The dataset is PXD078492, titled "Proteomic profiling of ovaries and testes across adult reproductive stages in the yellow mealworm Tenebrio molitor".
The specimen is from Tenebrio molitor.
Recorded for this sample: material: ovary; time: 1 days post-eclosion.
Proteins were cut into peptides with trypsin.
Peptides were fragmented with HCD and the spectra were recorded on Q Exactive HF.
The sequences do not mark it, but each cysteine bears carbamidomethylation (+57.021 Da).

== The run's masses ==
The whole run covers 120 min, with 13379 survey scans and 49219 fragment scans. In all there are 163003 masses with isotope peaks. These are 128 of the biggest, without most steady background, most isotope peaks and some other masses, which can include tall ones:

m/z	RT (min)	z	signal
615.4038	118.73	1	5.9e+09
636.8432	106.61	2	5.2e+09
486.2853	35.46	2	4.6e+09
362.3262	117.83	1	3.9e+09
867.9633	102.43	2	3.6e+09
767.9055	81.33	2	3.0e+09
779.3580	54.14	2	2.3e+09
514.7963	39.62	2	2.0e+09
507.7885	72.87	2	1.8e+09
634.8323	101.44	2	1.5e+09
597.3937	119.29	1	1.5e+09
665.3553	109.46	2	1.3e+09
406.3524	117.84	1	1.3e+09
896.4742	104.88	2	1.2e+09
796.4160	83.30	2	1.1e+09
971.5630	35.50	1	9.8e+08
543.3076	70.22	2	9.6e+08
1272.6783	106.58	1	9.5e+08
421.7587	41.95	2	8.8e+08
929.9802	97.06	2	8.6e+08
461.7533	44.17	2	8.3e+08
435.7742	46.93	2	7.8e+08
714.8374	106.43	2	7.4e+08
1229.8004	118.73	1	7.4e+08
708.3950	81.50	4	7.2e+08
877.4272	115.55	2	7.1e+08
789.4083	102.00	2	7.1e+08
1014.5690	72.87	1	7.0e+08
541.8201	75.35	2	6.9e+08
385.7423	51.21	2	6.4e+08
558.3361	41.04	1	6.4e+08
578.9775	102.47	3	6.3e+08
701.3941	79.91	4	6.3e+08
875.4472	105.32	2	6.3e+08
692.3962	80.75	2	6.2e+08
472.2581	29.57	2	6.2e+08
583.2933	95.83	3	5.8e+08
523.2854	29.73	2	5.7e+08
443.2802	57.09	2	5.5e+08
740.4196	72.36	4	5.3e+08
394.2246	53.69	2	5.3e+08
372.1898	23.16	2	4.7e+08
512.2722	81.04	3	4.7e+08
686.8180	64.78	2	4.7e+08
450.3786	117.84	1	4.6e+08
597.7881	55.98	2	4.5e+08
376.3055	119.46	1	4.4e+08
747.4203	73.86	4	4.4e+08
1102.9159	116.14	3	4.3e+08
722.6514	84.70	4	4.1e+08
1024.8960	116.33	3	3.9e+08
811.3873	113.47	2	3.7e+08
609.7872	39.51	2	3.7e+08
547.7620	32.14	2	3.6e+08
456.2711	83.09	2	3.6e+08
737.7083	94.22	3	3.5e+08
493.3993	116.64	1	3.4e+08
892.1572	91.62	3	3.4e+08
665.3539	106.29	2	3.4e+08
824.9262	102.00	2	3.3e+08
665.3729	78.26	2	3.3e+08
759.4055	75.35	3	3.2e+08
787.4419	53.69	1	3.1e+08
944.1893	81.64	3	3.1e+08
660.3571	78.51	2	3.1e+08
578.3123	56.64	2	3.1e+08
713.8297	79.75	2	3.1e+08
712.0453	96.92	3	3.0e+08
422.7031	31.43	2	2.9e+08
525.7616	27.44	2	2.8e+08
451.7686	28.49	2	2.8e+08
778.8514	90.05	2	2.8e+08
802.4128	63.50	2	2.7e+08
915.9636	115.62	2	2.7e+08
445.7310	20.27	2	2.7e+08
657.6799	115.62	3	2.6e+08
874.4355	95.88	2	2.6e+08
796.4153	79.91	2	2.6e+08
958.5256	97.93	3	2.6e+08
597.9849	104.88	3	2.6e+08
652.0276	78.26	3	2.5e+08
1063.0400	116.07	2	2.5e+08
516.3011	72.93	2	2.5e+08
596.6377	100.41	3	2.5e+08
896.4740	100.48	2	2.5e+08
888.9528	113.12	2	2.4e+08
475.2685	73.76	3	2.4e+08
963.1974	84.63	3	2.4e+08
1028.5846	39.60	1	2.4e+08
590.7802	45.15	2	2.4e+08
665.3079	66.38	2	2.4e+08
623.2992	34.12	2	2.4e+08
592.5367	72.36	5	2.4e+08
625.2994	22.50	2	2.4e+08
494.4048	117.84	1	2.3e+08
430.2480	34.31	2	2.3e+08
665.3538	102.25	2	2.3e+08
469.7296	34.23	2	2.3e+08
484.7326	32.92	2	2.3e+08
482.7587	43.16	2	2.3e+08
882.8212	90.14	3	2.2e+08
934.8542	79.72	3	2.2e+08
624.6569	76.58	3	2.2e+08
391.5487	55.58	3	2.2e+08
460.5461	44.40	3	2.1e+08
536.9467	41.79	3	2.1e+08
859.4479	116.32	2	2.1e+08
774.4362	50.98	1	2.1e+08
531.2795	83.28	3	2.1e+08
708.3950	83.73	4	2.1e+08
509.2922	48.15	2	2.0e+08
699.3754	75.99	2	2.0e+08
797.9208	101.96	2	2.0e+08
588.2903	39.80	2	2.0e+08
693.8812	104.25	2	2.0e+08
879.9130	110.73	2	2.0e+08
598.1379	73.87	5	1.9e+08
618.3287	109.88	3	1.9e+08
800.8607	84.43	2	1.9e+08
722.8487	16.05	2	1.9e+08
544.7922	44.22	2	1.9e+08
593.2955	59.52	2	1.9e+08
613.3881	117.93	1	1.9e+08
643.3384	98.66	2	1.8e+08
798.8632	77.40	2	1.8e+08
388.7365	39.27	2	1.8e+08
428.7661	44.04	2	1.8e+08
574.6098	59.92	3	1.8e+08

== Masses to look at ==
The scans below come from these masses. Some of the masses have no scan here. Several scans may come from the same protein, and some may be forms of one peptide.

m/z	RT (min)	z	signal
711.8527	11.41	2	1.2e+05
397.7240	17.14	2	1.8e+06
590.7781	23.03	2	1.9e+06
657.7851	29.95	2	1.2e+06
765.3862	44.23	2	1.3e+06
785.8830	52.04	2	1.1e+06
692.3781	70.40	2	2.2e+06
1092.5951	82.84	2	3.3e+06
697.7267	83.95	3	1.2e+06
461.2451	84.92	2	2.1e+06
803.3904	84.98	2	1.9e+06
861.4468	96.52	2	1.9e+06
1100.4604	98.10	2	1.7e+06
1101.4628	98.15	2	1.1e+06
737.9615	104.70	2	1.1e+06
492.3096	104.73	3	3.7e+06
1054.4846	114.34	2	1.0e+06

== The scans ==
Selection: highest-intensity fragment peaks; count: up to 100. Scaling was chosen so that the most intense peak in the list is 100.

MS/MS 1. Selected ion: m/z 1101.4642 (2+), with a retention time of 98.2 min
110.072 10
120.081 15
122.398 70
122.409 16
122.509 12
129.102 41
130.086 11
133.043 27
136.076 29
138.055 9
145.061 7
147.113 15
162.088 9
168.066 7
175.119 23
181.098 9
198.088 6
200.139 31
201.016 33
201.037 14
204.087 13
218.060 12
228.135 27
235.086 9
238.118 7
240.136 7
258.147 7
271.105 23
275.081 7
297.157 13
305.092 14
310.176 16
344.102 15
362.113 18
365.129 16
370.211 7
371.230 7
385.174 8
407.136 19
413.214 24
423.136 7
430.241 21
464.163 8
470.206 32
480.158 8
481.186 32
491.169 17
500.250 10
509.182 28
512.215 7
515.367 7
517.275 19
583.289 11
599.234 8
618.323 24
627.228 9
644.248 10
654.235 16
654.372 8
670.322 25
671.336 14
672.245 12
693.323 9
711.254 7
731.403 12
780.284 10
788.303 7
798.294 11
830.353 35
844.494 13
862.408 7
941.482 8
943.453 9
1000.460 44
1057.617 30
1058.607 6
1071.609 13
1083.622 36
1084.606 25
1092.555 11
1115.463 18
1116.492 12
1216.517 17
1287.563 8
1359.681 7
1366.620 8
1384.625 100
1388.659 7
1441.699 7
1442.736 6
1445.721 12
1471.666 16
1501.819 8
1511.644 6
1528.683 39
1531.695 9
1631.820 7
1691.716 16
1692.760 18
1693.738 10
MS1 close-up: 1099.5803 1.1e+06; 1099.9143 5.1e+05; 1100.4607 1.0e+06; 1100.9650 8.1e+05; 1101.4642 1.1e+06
Peak identities:
120.08 F immonium
129.10 y1-H2O
130.09 y1-NH3
133.04 C(cam) immonium
136.08 Y immonium
145.06 b2
147.11 y1
275.08 int(GCG)
305.09 b3
310.18 y2
344.10 b4-H2O
362.11 b4
365.13 int(CGF)
385.17 int(PATD)
470.21 y3
481.19 a5
491.17 b5-H2O
509.18 b5
583.29 y4
644.25 a6
654.24 b6-H2O
670.32 y5
672.25 b6
711.25 b7-H2O
798.29 b8-H2O
830.35 y6
1000.46 y8
1287.56 y11
1366.62 y12-H2O
1384.63 y12
1471.67 y13
1511.64 y14-NH3
1528.68 y14
Proposed peptide: SGCGFYGSPATDGLCSLCYK as its M+2 isotope, probability 99%

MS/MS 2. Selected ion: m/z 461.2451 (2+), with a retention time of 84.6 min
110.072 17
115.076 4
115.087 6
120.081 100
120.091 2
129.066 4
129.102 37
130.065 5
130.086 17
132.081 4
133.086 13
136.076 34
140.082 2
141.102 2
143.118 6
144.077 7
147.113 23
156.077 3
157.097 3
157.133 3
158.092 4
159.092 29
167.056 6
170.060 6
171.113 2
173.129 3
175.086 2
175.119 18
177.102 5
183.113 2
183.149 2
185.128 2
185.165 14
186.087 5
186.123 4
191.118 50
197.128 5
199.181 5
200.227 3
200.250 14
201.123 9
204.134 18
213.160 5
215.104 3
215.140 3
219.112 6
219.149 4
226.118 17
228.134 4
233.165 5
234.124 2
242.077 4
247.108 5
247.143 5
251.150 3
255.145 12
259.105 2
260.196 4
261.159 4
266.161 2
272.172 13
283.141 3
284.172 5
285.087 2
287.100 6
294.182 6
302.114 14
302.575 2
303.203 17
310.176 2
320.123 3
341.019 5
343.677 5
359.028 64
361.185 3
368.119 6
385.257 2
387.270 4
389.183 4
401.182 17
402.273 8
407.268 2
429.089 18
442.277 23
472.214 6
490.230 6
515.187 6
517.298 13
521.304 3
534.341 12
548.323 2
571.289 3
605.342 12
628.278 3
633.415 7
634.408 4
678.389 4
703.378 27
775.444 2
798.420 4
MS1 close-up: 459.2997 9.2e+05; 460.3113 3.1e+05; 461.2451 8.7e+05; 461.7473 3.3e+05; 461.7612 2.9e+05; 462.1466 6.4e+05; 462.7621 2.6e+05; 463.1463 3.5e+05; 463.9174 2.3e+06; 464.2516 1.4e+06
Peak identities:
120.08 F immonium
129.10 y1-H2O
130.09 y1-NH3
147.11 y1
159.09 W immonium
186.12 y2-H2O
191.12 a2
204.13 y2
219.11 b2
303.20 y3
343.68 y6-NH3 2+
401.18 int(WDV)
402.27 y4
517.30 y5
703.38 y6
Proposed peptide: AFWDVVGK, probability 99%

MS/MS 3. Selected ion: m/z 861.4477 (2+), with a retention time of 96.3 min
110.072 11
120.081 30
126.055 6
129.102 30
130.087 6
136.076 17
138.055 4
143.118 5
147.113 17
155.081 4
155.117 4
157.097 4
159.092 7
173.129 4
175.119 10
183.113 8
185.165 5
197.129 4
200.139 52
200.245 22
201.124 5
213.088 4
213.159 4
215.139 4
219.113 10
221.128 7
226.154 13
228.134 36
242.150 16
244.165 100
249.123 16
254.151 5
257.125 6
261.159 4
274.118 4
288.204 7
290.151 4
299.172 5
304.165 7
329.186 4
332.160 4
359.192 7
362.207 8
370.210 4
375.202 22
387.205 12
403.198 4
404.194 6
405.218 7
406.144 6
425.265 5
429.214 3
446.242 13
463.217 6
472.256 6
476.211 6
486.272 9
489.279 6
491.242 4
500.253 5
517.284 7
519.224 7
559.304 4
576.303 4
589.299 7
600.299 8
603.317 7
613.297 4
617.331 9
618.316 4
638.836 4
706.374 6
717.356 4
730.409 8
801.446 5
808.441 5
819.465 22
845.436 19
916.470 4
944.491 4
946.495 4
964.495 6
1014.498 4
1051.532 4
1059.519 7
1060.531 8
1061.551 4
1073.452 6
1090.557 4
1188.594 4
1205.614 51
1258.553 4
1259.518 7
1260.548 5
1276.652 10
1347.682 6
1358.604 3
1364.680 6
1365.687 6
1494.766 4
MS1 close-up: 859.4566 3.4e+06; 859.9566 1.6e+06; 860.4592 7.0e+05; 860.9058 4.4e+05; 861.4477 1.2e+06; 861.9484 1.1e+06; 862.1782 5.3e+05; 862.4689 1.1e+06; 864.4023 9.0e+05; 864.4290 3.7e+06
Peak identities:
120.08 F immonium
129.10 y1-H2O
130.09 y1-NH3
136.08 Y immonium
147.11 y1
200.14 a2
228.13 b2
290.15 int(FAA)
370.21 int(IQQ)
375.20 b3
387.21 int(FAAP)
429.21 b4-NH3
446.24 b4
476.21 int(PGSYA)
489.28 a5
500.25 b5-NH3
517.28 b5
589.30 int(PGSYAI)
600.30 y5-NH3
603.32 y11 2+
617.33 y5
638.84 y12 2+
730.41 y6
801.45 y7
946.50 y8-H2O
964.50 y8
1051.53 y9
1090.56 y10-H2O
1188.59 y11-NH3
1205.61 y11
1276.65 y12
1347.68 y13
1494.77 y14
Proposed peptide: NIFAAPGSYAIQQVDK, probability 99%

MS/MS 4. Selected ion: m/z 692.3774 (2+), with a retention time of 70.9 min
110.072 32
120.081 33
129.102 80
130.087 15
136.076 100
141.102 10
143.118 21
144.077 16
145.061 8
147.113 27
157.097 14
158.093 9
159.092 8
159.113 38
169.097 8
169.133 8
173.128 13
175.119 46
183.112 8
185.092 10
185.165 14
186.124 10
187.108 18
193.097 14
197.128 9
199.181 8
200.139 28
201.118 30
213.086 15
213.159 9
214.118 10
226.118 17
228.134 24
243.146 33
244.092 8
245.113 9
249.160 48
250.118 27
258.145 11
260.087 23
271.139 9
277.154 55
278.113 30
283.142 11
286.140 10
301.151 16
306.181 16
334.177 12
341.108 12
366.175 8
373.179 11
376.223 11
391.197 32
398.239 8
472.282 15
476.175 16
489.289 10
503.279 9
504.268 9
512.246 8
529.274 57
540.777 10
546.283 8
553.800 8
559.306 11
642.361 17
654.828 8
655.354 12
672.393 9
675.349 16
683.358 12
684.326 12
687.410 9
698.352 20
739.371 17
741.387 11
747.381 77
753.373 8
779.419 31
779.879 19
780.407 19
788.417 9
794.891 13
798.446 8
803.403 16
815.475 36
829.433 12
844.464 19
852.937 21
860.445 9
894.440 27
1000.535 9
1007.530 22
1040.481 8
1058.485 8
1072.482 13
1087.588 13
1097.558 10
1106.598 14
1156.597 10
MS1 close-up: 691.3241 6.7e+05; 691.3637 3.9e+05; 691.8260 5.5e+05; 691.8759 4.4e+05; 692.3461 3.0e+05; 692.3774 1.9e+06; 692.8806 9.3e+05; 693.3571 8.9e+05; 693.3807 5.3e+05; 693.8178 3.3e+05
Peak identities:
110.07 H immonium
136.08 Y immonium
158.09 y1-NH3
175.12 y1
249.16 a2
277.15 b2
366.18 int(LDH)
376.22 b3
504.27 y8 2+
512.25 y4-NH3
529.27 y4
553.80 y9 2+
642.36 y5
683.36 prec-NH3 2+
741.39 b6
779.42 y6
894.44 y7
1007.53 y8
1106.60 y9
Proposed peptide: YLVLDHIPQER as its M+1 isotope, probability 99%

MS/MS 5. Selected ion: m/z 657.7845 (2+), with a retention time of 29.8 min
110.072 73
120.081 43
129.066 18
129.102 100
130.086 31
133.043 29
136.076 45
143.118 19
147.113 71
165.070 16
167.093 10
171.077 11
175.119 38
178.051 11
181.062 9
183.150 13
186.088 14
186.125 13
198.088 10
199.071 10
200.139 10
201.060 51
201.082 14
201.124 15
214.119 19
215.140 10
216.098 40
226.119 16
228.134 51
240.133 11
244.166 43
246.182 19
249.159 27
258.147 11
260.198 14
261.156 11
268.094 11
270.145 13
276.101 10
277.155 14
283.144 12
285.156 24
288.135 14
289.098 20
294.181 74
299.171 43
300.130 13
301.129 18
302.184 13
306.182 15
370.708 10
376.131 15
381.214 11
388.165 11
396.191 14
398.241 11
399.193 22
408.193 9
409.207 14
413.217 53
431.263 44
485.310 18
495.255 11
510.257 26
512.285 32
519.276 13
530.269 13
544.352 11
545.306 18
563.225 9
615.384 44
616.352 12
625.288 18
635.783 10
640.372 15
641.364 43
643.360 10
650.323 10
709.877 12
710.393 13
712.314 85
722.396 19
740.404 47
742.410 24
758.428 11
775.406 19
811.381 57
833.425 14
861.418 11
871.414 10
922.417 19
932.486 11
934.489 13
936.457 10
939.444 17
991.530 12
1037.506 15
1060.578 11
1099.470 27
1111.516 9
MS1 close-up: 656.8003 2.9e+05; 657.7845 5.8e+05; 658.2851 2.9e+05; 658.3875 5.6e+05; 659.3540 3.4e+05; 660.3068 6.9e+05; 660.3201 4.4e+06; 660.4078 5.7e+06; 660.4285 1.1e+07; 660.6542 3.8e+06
Peak identities:
120.08 F immonium
129.10 y1-H2O
130.09 y1-NH3
133.04 C(cam) immonium
147.11 y1
198.09 b2-H2O
199.07 b2-NH3
216.10 b2
277.16 y2-NH3
294.18 y2
376.13 b3
388.17 int(CQV)
409.21 y3
510.26 y4
625.29 y5
712.31 y6
811.38 y7
922.42 y8-NH3
939.44 y8
1099.47 y9
Proposed peptide: TNCQVSDTDFK, probability 99%

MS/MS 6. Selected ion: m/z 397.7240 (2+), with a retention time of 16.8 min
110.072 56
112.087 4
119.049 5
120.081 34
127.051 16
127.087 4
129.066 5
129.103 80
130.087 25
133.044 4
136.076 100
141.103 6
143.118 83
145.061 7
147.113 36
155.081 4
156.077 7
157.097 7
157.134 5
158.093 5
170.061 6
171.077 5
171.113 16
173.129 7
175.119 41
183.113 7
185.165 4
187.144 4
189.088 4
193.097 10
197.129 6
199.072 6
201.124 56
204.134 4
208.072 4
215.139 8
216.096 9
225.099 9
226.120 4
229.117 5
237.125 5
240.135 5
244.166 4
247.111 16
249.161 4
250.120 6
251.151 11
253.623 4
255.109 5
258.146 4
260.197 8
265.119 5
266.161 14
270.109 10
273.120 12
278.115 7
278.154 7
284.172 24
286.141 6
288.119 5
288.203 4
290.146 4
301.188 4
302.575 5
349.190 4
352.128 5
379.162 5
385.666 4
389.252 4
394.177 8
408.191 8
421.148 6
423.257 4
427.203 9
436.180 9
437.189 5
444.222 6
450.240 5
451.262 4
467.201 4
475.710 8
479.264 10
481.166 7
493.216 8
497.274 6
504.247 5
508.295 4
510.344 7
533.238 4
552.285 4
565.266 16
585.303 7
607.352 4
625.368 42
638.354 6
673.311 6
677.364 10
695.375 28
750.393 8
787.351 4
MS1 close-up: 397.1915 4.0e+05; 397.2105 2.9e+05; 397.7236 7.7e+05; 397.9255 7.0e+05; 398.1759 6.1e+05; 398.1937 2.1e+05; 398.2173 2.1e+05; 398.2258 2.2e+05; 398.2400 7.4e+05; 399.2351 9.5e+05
Peak identities:
129.10 a2
130.09 y1-NH3
136.08 Y immonium
147.11 y1
157.10 b2
240.14 b3-H2O
255.11 int(GTN-H2O)
258.15 b3
260.20 y2
273.12 int(GTN)
379.16 int(TNY)
423.26 y3
638.35 y5
677.36 y6-H2O
695.38 y6
Proposed peptide: VGTNYIK, probability 98%

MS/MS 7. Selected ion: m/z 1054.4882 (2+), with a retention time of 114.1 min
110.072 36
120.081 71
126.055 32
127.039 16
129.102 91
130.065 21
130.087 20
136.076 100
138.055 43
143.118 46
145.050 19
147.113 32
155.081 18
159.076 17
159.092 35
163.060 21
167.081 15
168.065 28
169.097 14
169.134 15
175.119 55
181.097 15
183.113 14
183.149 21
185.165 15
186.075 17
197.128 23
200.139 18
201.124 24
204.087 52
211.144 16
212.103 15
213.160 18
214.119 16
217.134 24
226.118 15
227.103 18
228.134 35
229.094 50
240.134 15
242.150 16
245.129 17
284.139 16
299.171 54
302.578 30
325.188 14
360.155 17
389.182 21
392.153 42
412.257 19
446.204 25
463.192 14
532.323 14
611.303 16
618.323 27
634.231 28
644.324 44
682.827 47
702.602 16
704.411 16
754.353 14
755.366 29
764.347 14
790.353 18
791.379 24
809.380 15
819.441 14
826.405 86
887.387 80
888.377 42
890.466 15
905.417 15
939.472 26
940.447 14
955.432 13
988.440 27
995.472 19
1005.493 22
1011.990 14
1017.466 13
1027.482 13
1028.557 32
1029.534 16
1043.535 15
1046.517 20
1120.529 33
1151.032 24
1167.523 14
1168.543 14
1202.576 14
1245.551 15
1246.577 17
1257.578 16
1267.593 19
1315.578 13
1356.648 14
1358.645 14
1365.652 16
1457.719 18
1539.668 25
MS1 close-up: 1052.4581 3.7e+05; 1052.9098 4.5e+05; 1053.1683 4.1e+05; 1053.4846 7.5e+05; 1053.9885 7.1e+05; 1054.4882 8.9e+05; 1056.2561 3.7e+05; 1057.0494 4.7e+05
Peak identities:
120.08 F immonium
129.10 y1-H2O
130.09 y1-NH3
136.08 Y immonium
147.11 y1
634.23 b5-NH3
644.32 y6
1257.58 y11
1315.58 b11
1356.65 y12
Proposed peptide: QMNNYVVFDGFFPSSPEK as its M+2 isotope, probability 70%

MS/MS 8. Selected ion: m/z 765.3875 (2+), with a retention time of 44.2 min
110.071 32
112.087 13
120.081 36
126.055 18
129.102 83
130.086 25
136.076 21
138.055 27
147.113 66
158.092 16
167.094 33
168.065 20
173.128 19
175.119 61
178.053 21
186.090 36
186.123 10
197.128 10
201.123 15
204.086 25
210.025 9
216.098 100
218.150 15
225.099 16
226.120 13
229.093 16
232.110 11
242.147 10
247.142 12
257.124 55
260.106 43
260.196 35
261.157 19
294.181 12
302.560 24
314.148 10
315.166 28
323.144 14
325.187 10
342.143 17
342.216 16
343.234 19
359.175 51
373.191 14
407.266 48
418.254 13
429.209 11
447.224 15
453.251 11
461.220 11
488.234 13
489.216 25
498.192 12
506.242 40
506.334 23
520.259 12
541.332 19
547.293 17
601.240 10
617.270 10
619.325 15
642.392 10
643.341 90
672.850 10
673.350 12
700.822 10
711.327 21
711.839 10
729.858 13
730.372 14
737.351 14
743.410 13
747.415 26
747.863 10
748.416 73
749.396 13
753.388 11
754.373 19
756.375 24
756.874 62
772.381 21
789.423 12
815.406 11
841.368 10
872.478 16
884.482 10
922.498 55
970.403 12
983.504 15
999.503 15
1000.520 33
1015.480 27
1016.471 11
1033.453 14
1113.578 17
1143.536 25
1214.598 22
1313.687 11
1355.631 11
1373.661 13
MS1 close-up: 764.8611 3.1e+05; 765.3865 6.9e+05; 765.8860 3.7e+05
Peak identities:
129.10 y1-H2O
130.09 y1-NH3
147.11 y1
201.12 y2-NH3
216.10 b2
218.15 y2
315.17 b3
325.19 int(QPV)
429.21 y4-H2O
447.22 y4
643.34 y6
753.39 y7-H2O
754.37 y7-NH3
756.38 prec-NH3 2+
756.87 prec-NH3 2+ 13C
884.48 y8
999.50 y9
1214.60 y11
Proposed peptide: TNVTNDIQPVNDAK as its M+1 isotope, probability 99%

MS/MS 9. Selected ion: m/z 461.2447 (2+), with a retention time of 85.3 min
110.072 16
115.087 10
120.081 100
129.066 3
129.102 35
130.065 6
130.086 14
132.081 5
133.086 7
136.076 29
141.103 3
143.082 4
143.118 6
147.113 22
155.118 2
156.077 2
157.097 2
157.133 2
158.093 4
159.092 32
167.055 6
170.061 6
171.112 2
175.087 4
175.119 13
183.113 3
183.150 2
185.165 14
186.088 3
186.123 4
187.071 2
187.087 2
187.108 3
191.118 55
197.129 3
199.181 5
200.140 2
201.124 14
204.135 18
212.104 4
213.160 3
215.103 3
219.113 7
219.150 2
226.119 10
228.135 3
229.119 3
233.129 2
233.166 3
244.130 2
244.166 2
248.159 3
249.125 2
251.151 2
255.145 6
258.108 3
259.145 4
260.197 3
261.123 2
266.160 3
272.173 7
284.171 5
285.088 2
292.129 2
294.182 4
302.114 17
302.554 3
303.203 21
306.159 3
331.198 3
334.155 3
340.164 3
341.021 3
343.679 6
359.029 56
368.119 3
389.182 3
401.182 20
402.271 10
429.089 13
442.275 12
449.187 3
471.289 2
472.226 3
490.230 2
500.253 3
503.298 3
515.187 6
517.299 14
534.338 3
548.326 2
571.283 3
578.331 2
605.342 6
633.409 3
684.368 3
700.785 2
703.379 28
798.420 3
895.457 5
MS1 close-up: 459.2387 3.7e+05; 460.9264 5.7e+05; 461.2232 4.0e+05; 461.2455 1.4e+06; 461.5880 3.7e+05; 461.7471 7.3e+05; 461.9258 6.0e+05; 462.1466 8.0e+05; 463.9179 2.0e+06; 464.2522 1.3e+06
Same precursor as scan 2. Recurring here: that scan's b2, y1, y2, y3, y4, y5 and y6.
Peak identities:
120.08 F immonium
129.10 y1-H2O
130.09 y1-NH3
147.11 y1
159.09 W immonium
186.12 y2-H2O
187.11 y2-NH3
191.12 a2
204.14 y2
219.11 b2
303.20 y3
343.68 y6-NH3 2+
401.18 int(WDV)
402.27 y4
500.25 int(WDVV)
517.30 y5
703.38 y6
Proposed peptide: AFWDVVGK, probability 99%

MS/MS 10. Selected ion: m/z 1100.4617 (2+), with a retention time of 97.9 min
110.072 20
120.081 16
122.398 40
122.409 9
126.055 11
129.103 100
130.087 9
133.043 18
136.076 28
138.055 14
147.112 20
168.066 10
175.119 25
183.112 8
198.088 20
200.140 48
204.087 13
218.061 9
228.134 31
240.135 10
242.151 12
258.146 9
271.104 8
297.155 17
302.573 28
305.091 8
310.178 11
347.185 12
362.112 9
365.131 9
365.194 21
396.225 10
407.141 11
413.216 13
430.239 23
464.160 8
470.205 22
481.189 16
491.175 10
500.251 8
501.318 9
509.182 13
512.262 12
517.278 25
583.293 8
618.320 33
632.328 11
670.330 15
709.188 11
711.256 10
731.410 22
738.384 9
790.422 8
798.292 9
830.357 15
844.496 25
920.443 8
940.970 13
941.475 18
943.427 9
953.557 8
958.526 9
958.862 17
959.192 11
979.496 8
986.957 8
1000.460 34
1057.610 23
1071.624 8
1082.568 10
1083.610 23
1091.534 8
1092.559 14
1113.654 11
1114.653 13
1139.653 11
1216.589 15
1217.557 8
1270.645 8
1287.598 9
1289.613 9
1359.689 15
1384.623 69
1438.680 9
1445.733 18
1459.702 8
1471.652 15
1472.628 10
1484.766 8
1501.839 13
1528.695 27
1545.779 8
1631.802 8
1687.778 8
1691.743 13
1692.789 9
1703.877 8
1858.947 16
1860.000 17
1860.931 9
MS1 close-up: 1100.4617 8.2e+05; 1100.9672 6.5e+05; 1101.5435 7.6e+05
Peak identities:
120.08 F immonium
129.10 y1-H2O
130.09 y1-NH3
133.04 C(cam) immonium
136.08 Y immonium
147.11 y1
305.09 b3
310.18 y2
362.11 b4
470.21 y3
481.19 a5
491.18 b5-H2O
509.18 b5
583.29 y4
670.33 y5
711.26 b7-H2O
798.29 b8-H2O
830.36 y6
943.43 y7
1000.46 y8
1384.62 y12
1471.65 y13
1528.70 y14
1691.74 y15
Proposed peptide: SGCGFYGSPATDGLCSLCYK, probability 99%

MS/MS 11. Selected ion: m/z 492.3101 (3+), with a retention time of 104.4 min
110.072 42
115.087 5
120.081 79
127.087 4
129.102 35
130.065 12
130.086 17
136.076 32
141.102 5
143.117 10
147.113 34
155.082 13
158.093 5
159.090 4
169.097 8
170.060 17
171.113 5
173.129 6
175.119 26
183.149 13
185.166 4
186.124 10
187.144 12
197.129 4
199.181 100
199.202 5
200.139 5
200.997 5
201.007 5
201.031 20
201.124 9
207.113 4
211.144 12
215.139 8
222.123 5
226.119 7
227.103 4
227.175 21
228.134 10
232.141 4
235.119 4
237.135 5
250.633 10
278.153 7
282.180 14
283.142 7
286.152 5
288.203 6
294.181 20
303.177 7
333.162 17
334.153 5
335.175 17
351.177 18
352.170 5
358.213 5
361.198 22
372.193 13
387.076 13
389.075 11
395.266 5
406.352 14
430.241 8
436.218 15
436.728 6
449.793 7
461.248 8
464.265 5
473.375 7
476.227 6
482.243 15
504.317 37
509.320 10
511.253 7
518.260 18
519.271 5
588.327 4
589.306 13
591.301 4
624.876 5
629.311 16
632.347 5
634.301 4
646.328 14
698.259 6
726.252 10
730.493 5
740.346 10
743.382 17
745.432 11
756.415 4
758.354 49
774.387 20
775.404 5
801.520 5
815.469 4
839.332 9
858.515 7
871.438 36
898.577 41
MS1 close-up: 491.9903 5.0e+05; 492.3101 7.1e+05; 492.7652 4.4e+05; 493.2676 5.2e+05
Peak identities:
110.07 H immonium
120.08 F immonium
129.10 y1-H2O
130.09 y1-NH3
147.11 y1
199.18 a2
227.18 b2
282.18 int(PAL)
294.18 y2
351.18 int(NVH)
358.21 int(PLF)
395.27 int(PALL)
449.79 y8 2+
464.27 int(INVH)
504.32 y4
624.88 y11 2+
730.49 y6
745.43 b7
801.52 y7
858.52 b8
898.58 y8
Proposed peptide: LINVHPALLPLFK, probability 99%
Looks chimeric with: ILEFFGMK, charge 2, m/z 492.77; its peaks: y2 278.15, y3 335.18, y4 482.24, y5 629.31, y6 758.35, y7 871.44

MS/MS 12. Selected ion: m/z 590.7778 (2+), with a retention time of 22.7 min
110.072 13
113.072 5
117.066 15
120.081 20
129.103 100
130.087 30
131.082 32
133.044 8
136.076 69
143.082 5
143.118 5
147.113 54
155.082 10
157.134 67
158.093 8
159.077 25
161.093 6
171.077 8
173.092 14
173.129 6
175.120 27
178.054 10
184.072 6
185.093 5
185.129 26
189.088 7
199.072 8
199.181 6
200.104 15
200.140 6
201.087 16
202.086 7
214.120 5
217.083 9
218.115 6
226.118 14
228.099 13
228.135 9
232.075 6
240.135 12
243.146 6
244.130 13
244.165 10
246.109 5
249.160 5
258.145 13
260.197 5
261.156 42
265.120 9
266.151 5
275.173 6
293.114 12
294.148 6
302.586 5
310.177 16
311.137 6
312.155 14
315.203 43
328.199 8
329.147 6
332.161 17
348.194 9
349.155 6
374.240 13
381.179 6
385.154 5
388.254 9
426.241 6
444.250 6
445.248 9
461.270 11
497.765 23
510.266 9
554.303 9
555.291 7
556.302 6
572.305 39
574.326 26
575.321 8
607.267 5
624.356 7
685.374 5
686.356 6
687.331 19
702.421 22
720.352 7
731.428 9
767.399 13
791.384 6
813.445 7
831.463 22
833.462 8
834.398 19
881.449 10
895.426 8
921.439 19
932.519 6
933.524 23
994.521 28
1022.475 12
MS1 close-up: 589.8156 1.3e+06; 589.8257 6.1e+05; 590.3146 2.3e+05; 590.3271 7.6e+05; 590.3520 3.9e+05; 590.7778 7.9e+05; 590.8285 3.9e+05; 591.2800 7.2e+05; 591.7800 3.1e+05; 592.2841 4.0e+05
Peak identities:
120.08 F immonium
129.10 y1-H2O
130.09 y1-NH3
131.08 a2
147.11 y1
159.08 b2
200.14 y2-H2O
315.20 y3
329.15 b4-H2O
426.24 y4-H2O
444.25 y4
687.33 y6
834.40 y7
921.44 y8
1022.48 y9
Proposed peptide: SATSFNEEPAK, probability 99%

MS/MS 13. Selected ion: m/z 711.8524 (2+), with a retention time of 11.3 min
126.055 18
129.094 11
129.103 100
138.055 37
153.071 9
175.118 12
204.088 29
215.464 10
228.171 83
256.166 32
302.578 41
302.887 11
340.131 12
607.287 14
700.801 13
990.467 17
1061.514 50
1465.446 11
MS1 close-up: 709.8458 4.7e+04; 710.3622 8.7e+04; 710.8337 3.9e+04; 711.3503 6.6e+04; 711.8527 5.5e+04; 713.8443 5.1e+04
Peak identities: none made
Proposed peptide: no peptide assigned

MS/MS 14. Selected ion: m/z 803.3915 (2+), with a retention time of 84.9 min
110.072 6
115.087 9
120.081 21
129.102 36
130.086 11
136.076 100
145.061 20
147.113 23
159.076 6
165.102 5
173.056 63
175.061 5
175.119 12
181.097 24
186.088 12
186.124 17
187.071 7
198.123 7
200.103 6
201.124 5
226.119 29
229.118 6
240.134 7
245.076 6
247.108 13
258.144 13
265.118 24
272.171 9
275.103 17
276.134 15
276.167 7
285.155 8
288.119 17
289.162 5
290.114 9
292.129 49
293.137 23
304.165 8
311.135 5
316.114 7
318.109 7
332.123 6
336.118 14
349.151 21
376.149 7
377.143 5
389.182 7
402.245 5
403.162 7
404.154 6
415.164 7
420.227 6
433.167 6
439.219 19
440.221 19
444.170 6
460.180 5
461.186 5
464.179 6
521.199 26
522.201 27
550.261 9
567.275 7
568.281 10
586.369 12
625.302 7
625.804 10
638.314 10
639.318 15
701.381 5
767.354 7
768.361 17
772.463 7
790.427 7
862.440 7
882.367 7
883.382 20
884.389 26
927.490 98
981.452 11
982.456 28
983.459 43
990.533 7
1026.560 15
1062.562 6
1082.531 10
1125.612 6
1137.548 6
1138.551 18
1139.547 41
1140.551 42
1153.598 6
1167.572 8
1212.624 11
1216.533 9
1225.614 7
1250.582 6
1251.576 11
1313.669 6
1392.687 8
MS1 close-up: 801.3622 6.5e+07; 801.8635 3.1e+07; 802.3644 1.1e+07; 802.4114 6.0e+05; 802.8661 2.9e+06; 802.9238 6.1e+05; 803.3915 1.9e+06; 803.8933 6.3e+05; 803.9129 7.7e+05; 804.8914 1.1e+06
Peak identities:
136.08 Y immonium
175.12 y1
265.12 a2
275.10 b2-H2O
376.15 b3-H2O
402.25 y4
433.17 b4-H2O
586.37 y6
1026.56 y10
1212.62 y12
1313.67 y13
Proposed peptide: EYTGEIPDDAIVGAR, probability 85%

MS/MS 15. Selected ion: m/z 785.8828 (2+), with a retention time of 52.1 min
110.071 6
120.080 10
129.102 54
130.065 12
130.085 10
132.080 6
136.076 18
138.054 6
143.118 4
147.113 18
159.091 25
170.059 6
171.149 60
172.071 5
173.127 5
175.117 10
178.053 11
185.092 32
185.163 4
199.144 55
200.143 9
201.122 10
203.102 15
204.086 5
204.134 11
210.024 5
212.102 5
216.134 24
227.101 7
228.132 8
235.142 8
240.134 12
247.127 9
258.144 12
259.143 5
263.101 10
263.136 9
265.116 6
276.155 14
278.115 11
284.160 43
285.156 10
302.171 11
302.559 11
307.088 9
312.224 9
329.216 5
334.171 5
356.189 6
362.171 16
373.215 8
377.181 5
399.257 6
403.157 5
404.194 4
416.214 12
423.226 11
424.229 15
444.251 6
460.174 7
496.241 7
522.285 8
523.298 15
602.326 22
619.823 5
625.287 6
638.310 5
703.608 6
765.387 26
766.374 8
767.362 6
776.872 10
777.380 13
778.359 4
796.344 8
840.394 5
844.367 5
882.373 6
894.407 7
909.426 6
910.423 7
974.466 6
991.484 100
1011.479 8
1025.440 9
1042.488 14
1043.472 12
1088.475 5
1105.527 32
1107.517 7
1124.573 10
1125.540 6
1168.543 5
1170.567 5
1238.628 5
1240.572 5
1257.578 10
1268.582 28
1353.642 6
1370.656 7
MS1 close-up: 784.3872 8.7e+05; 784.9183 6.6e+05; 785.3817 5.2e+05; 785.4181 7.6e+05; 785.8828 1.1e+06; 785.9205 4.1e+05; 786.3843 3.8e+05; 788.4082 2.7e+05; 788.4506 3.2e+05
Peak identities:
136.08 Y immonium
175.12 y1
185.09 b2-H2O
203.10 b2
259.14 y2-NH3
284.16 b3-H2O
302.17 b3
356.19 y3-NH3
373.22 y3
377.18 int(VYN)
444.25 y4
496.24 y9 2+
602.33 y6
765.39 y7
776.87 prec-NH3 2+
777.38 prec-NH3 2+ 13C
974.47 y9-NH3
991.48 y9
1025.44 b9
1088.48 y10-NH3
1105.53 y10
1268.58 y11
Proposed peptide: TTVYNPEYGTAPTR as its M+1 isotope, probability 99%

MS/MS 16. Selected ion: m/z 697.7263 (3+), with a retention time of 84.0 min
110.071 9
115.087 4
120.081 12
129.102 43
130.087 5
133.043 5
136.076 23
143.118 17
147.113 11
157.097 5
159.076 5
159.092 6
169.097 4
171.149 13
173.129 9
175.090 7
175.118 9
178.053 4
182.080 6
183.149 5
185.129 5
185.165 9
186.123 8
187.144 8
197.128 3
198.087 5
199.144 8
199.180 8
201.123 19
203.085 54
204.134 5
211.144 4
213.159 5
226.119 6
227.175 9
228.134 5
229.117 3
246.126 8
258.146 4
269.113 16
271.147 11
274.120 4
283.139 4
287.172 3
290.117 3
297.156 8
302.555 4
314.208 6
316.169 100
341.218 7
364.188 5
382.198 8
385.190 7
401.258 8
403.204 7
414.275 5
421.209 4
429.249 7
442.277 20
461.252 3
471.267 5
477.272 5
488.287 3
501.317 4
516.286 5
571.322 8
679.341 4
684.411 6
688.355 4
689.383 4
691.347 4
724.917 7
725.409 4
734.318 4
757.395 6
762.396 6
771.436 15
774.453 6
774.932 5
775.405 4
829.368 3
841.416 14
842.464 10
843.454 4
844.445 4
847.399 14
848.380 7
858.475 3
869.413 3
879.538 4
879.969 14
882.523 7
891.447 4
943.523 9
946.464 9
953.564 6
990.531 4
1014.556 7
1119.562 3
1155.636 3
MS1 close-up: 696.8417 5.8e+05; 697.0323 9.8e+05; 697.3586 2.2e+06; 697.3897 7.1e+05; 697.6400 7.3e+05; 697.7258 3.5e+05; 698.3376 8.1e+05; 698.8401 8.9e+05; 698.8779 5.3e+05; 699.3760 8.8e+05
Peak identities:
110.07 H immonium
129.10 y1-H2O
130.09 y1-NH3
147.11 y1
159.08 b2
198.09 b3-H2O
201.12 y2-NH3
297.16 b4-H2O
414.28 y4
689.38 y13 2+
724.92 y14 2+
774.45 y15 2+
879.54 y8
Proposed peptide: ASGVDIVAGNDLVSHIKPVAK as its M+1 isotope, probability 70%

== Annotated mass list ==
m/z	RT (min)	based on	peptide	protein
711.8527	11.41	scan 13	unlabelled	-
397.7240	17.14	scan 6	VGTNYIK	Xaa-Pro dipeptidase (A0A8J6HII6)
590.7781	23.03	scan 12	SATSFNEEPAK	Xaa-Pro dipeptidase (A0A8J6HII6)
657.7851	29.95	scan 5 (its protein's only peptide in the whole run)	TNCQVSDTDFK	Protein quiver (A0A8J6HAG2) (rests on one peptide)
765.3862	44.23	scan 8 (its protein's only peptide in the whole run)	TNVTNDIQPVNDAK as its M+1 isotope	Alpha-tubulin N-acetyltransferase (A0A8J6LD91) (rests on one peptide)
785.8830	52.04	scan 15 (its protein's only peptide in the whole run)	TTVYNPEYGTAPTR as its M+1 isotope	Alpha-tubulin N-acetyltransferase (A0A8J6LD91) (rests on one peptide)
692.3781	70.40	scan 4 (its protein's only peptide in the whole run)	YLVLDHIPQER as its M+1 isotope	Uncharacterized protein (A0A8J6L6L6) (rests on one peptide)
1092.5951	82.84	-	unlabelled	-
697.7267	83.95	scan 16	ASGVDIVAGNDLVSHIKPVAK as its M+1 isotope (uncertain)	Trifunctional purine biosynthetic protein adenosine-3 (A0A8J6LDH3), if the peptide is right
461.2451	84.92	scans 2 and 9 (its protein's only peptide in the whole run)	AFWDVVGK	Alpha-tubulin N-acetyltransferase (A0A8J6LD91) (rests on one peptide)
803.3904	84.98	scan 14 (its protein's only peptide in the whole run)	EYTGEIPDDAIVGAR	Glucosylceramidase (A0A8J6HFU8) (rests on one peptide)
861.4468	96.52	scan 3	NIFAAPGSYAIQQVDK	Trifunctional purine biosynthetic protein adenosine-3 (A0A8J6LDH3)
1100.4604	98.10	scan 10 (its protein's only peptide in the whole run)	SGCGFYGSPATDGLCSLCYK	AN1-type zinc finger protein 6 (A0A8J6H5Y8) (rests on one peptide)
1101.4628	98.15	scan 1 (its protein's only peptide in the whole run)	SGCGFYGSPATDGLCSLCYK as its M+2 isotope	AN1-type zinc finger protein 6 (A0A8J6H5Y8) (rests on one peptide)
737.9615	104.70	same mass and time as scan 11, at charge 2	LINVHPALLPLFK	Trifunctional purine biosynthetic protein adenosine-3 (A0A8J6LDH3)
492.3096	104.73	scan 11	LINVHPALLPLFK	Trifunctional purine biosynthetic protein adenosine-3 (A0A8J6LDH3)
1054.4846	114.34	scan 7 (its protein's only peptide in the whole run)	QMNNYVVFDGFFPSSPEK as its M+2 isotope (uncertain)	Alpha-tubulin N-acetyltransferase (A0A8J6LD91), if the peptide is right (rests on one peptide)

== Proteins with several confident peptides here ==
- Scans 2, 8, 9 and 15: 3 peptides of Alpha-tubulin N-acetyltransferase (GEV33_014148, A0A8J6LD91). These scans cover residues 33-40, 822-835 and 876-889 of its 3429 residues. Scan 7 may belong here too.
- Scans 3 and 11: 2 peptides of Trifunctional purine biosynthetic protein adenosine-3 (GEV33_013820, A0A8J6LDH3). These scans cover residues 865-880 and 1741-1753 of its 1966 residues. Scan 16 may belong here too.
- Scans 6 and 12: 2 peptides of Xaa-Pro dipeptidase (GEV33_007452, A0A8J6HII6). These scans cover residues 811-828 of its 1116 residues.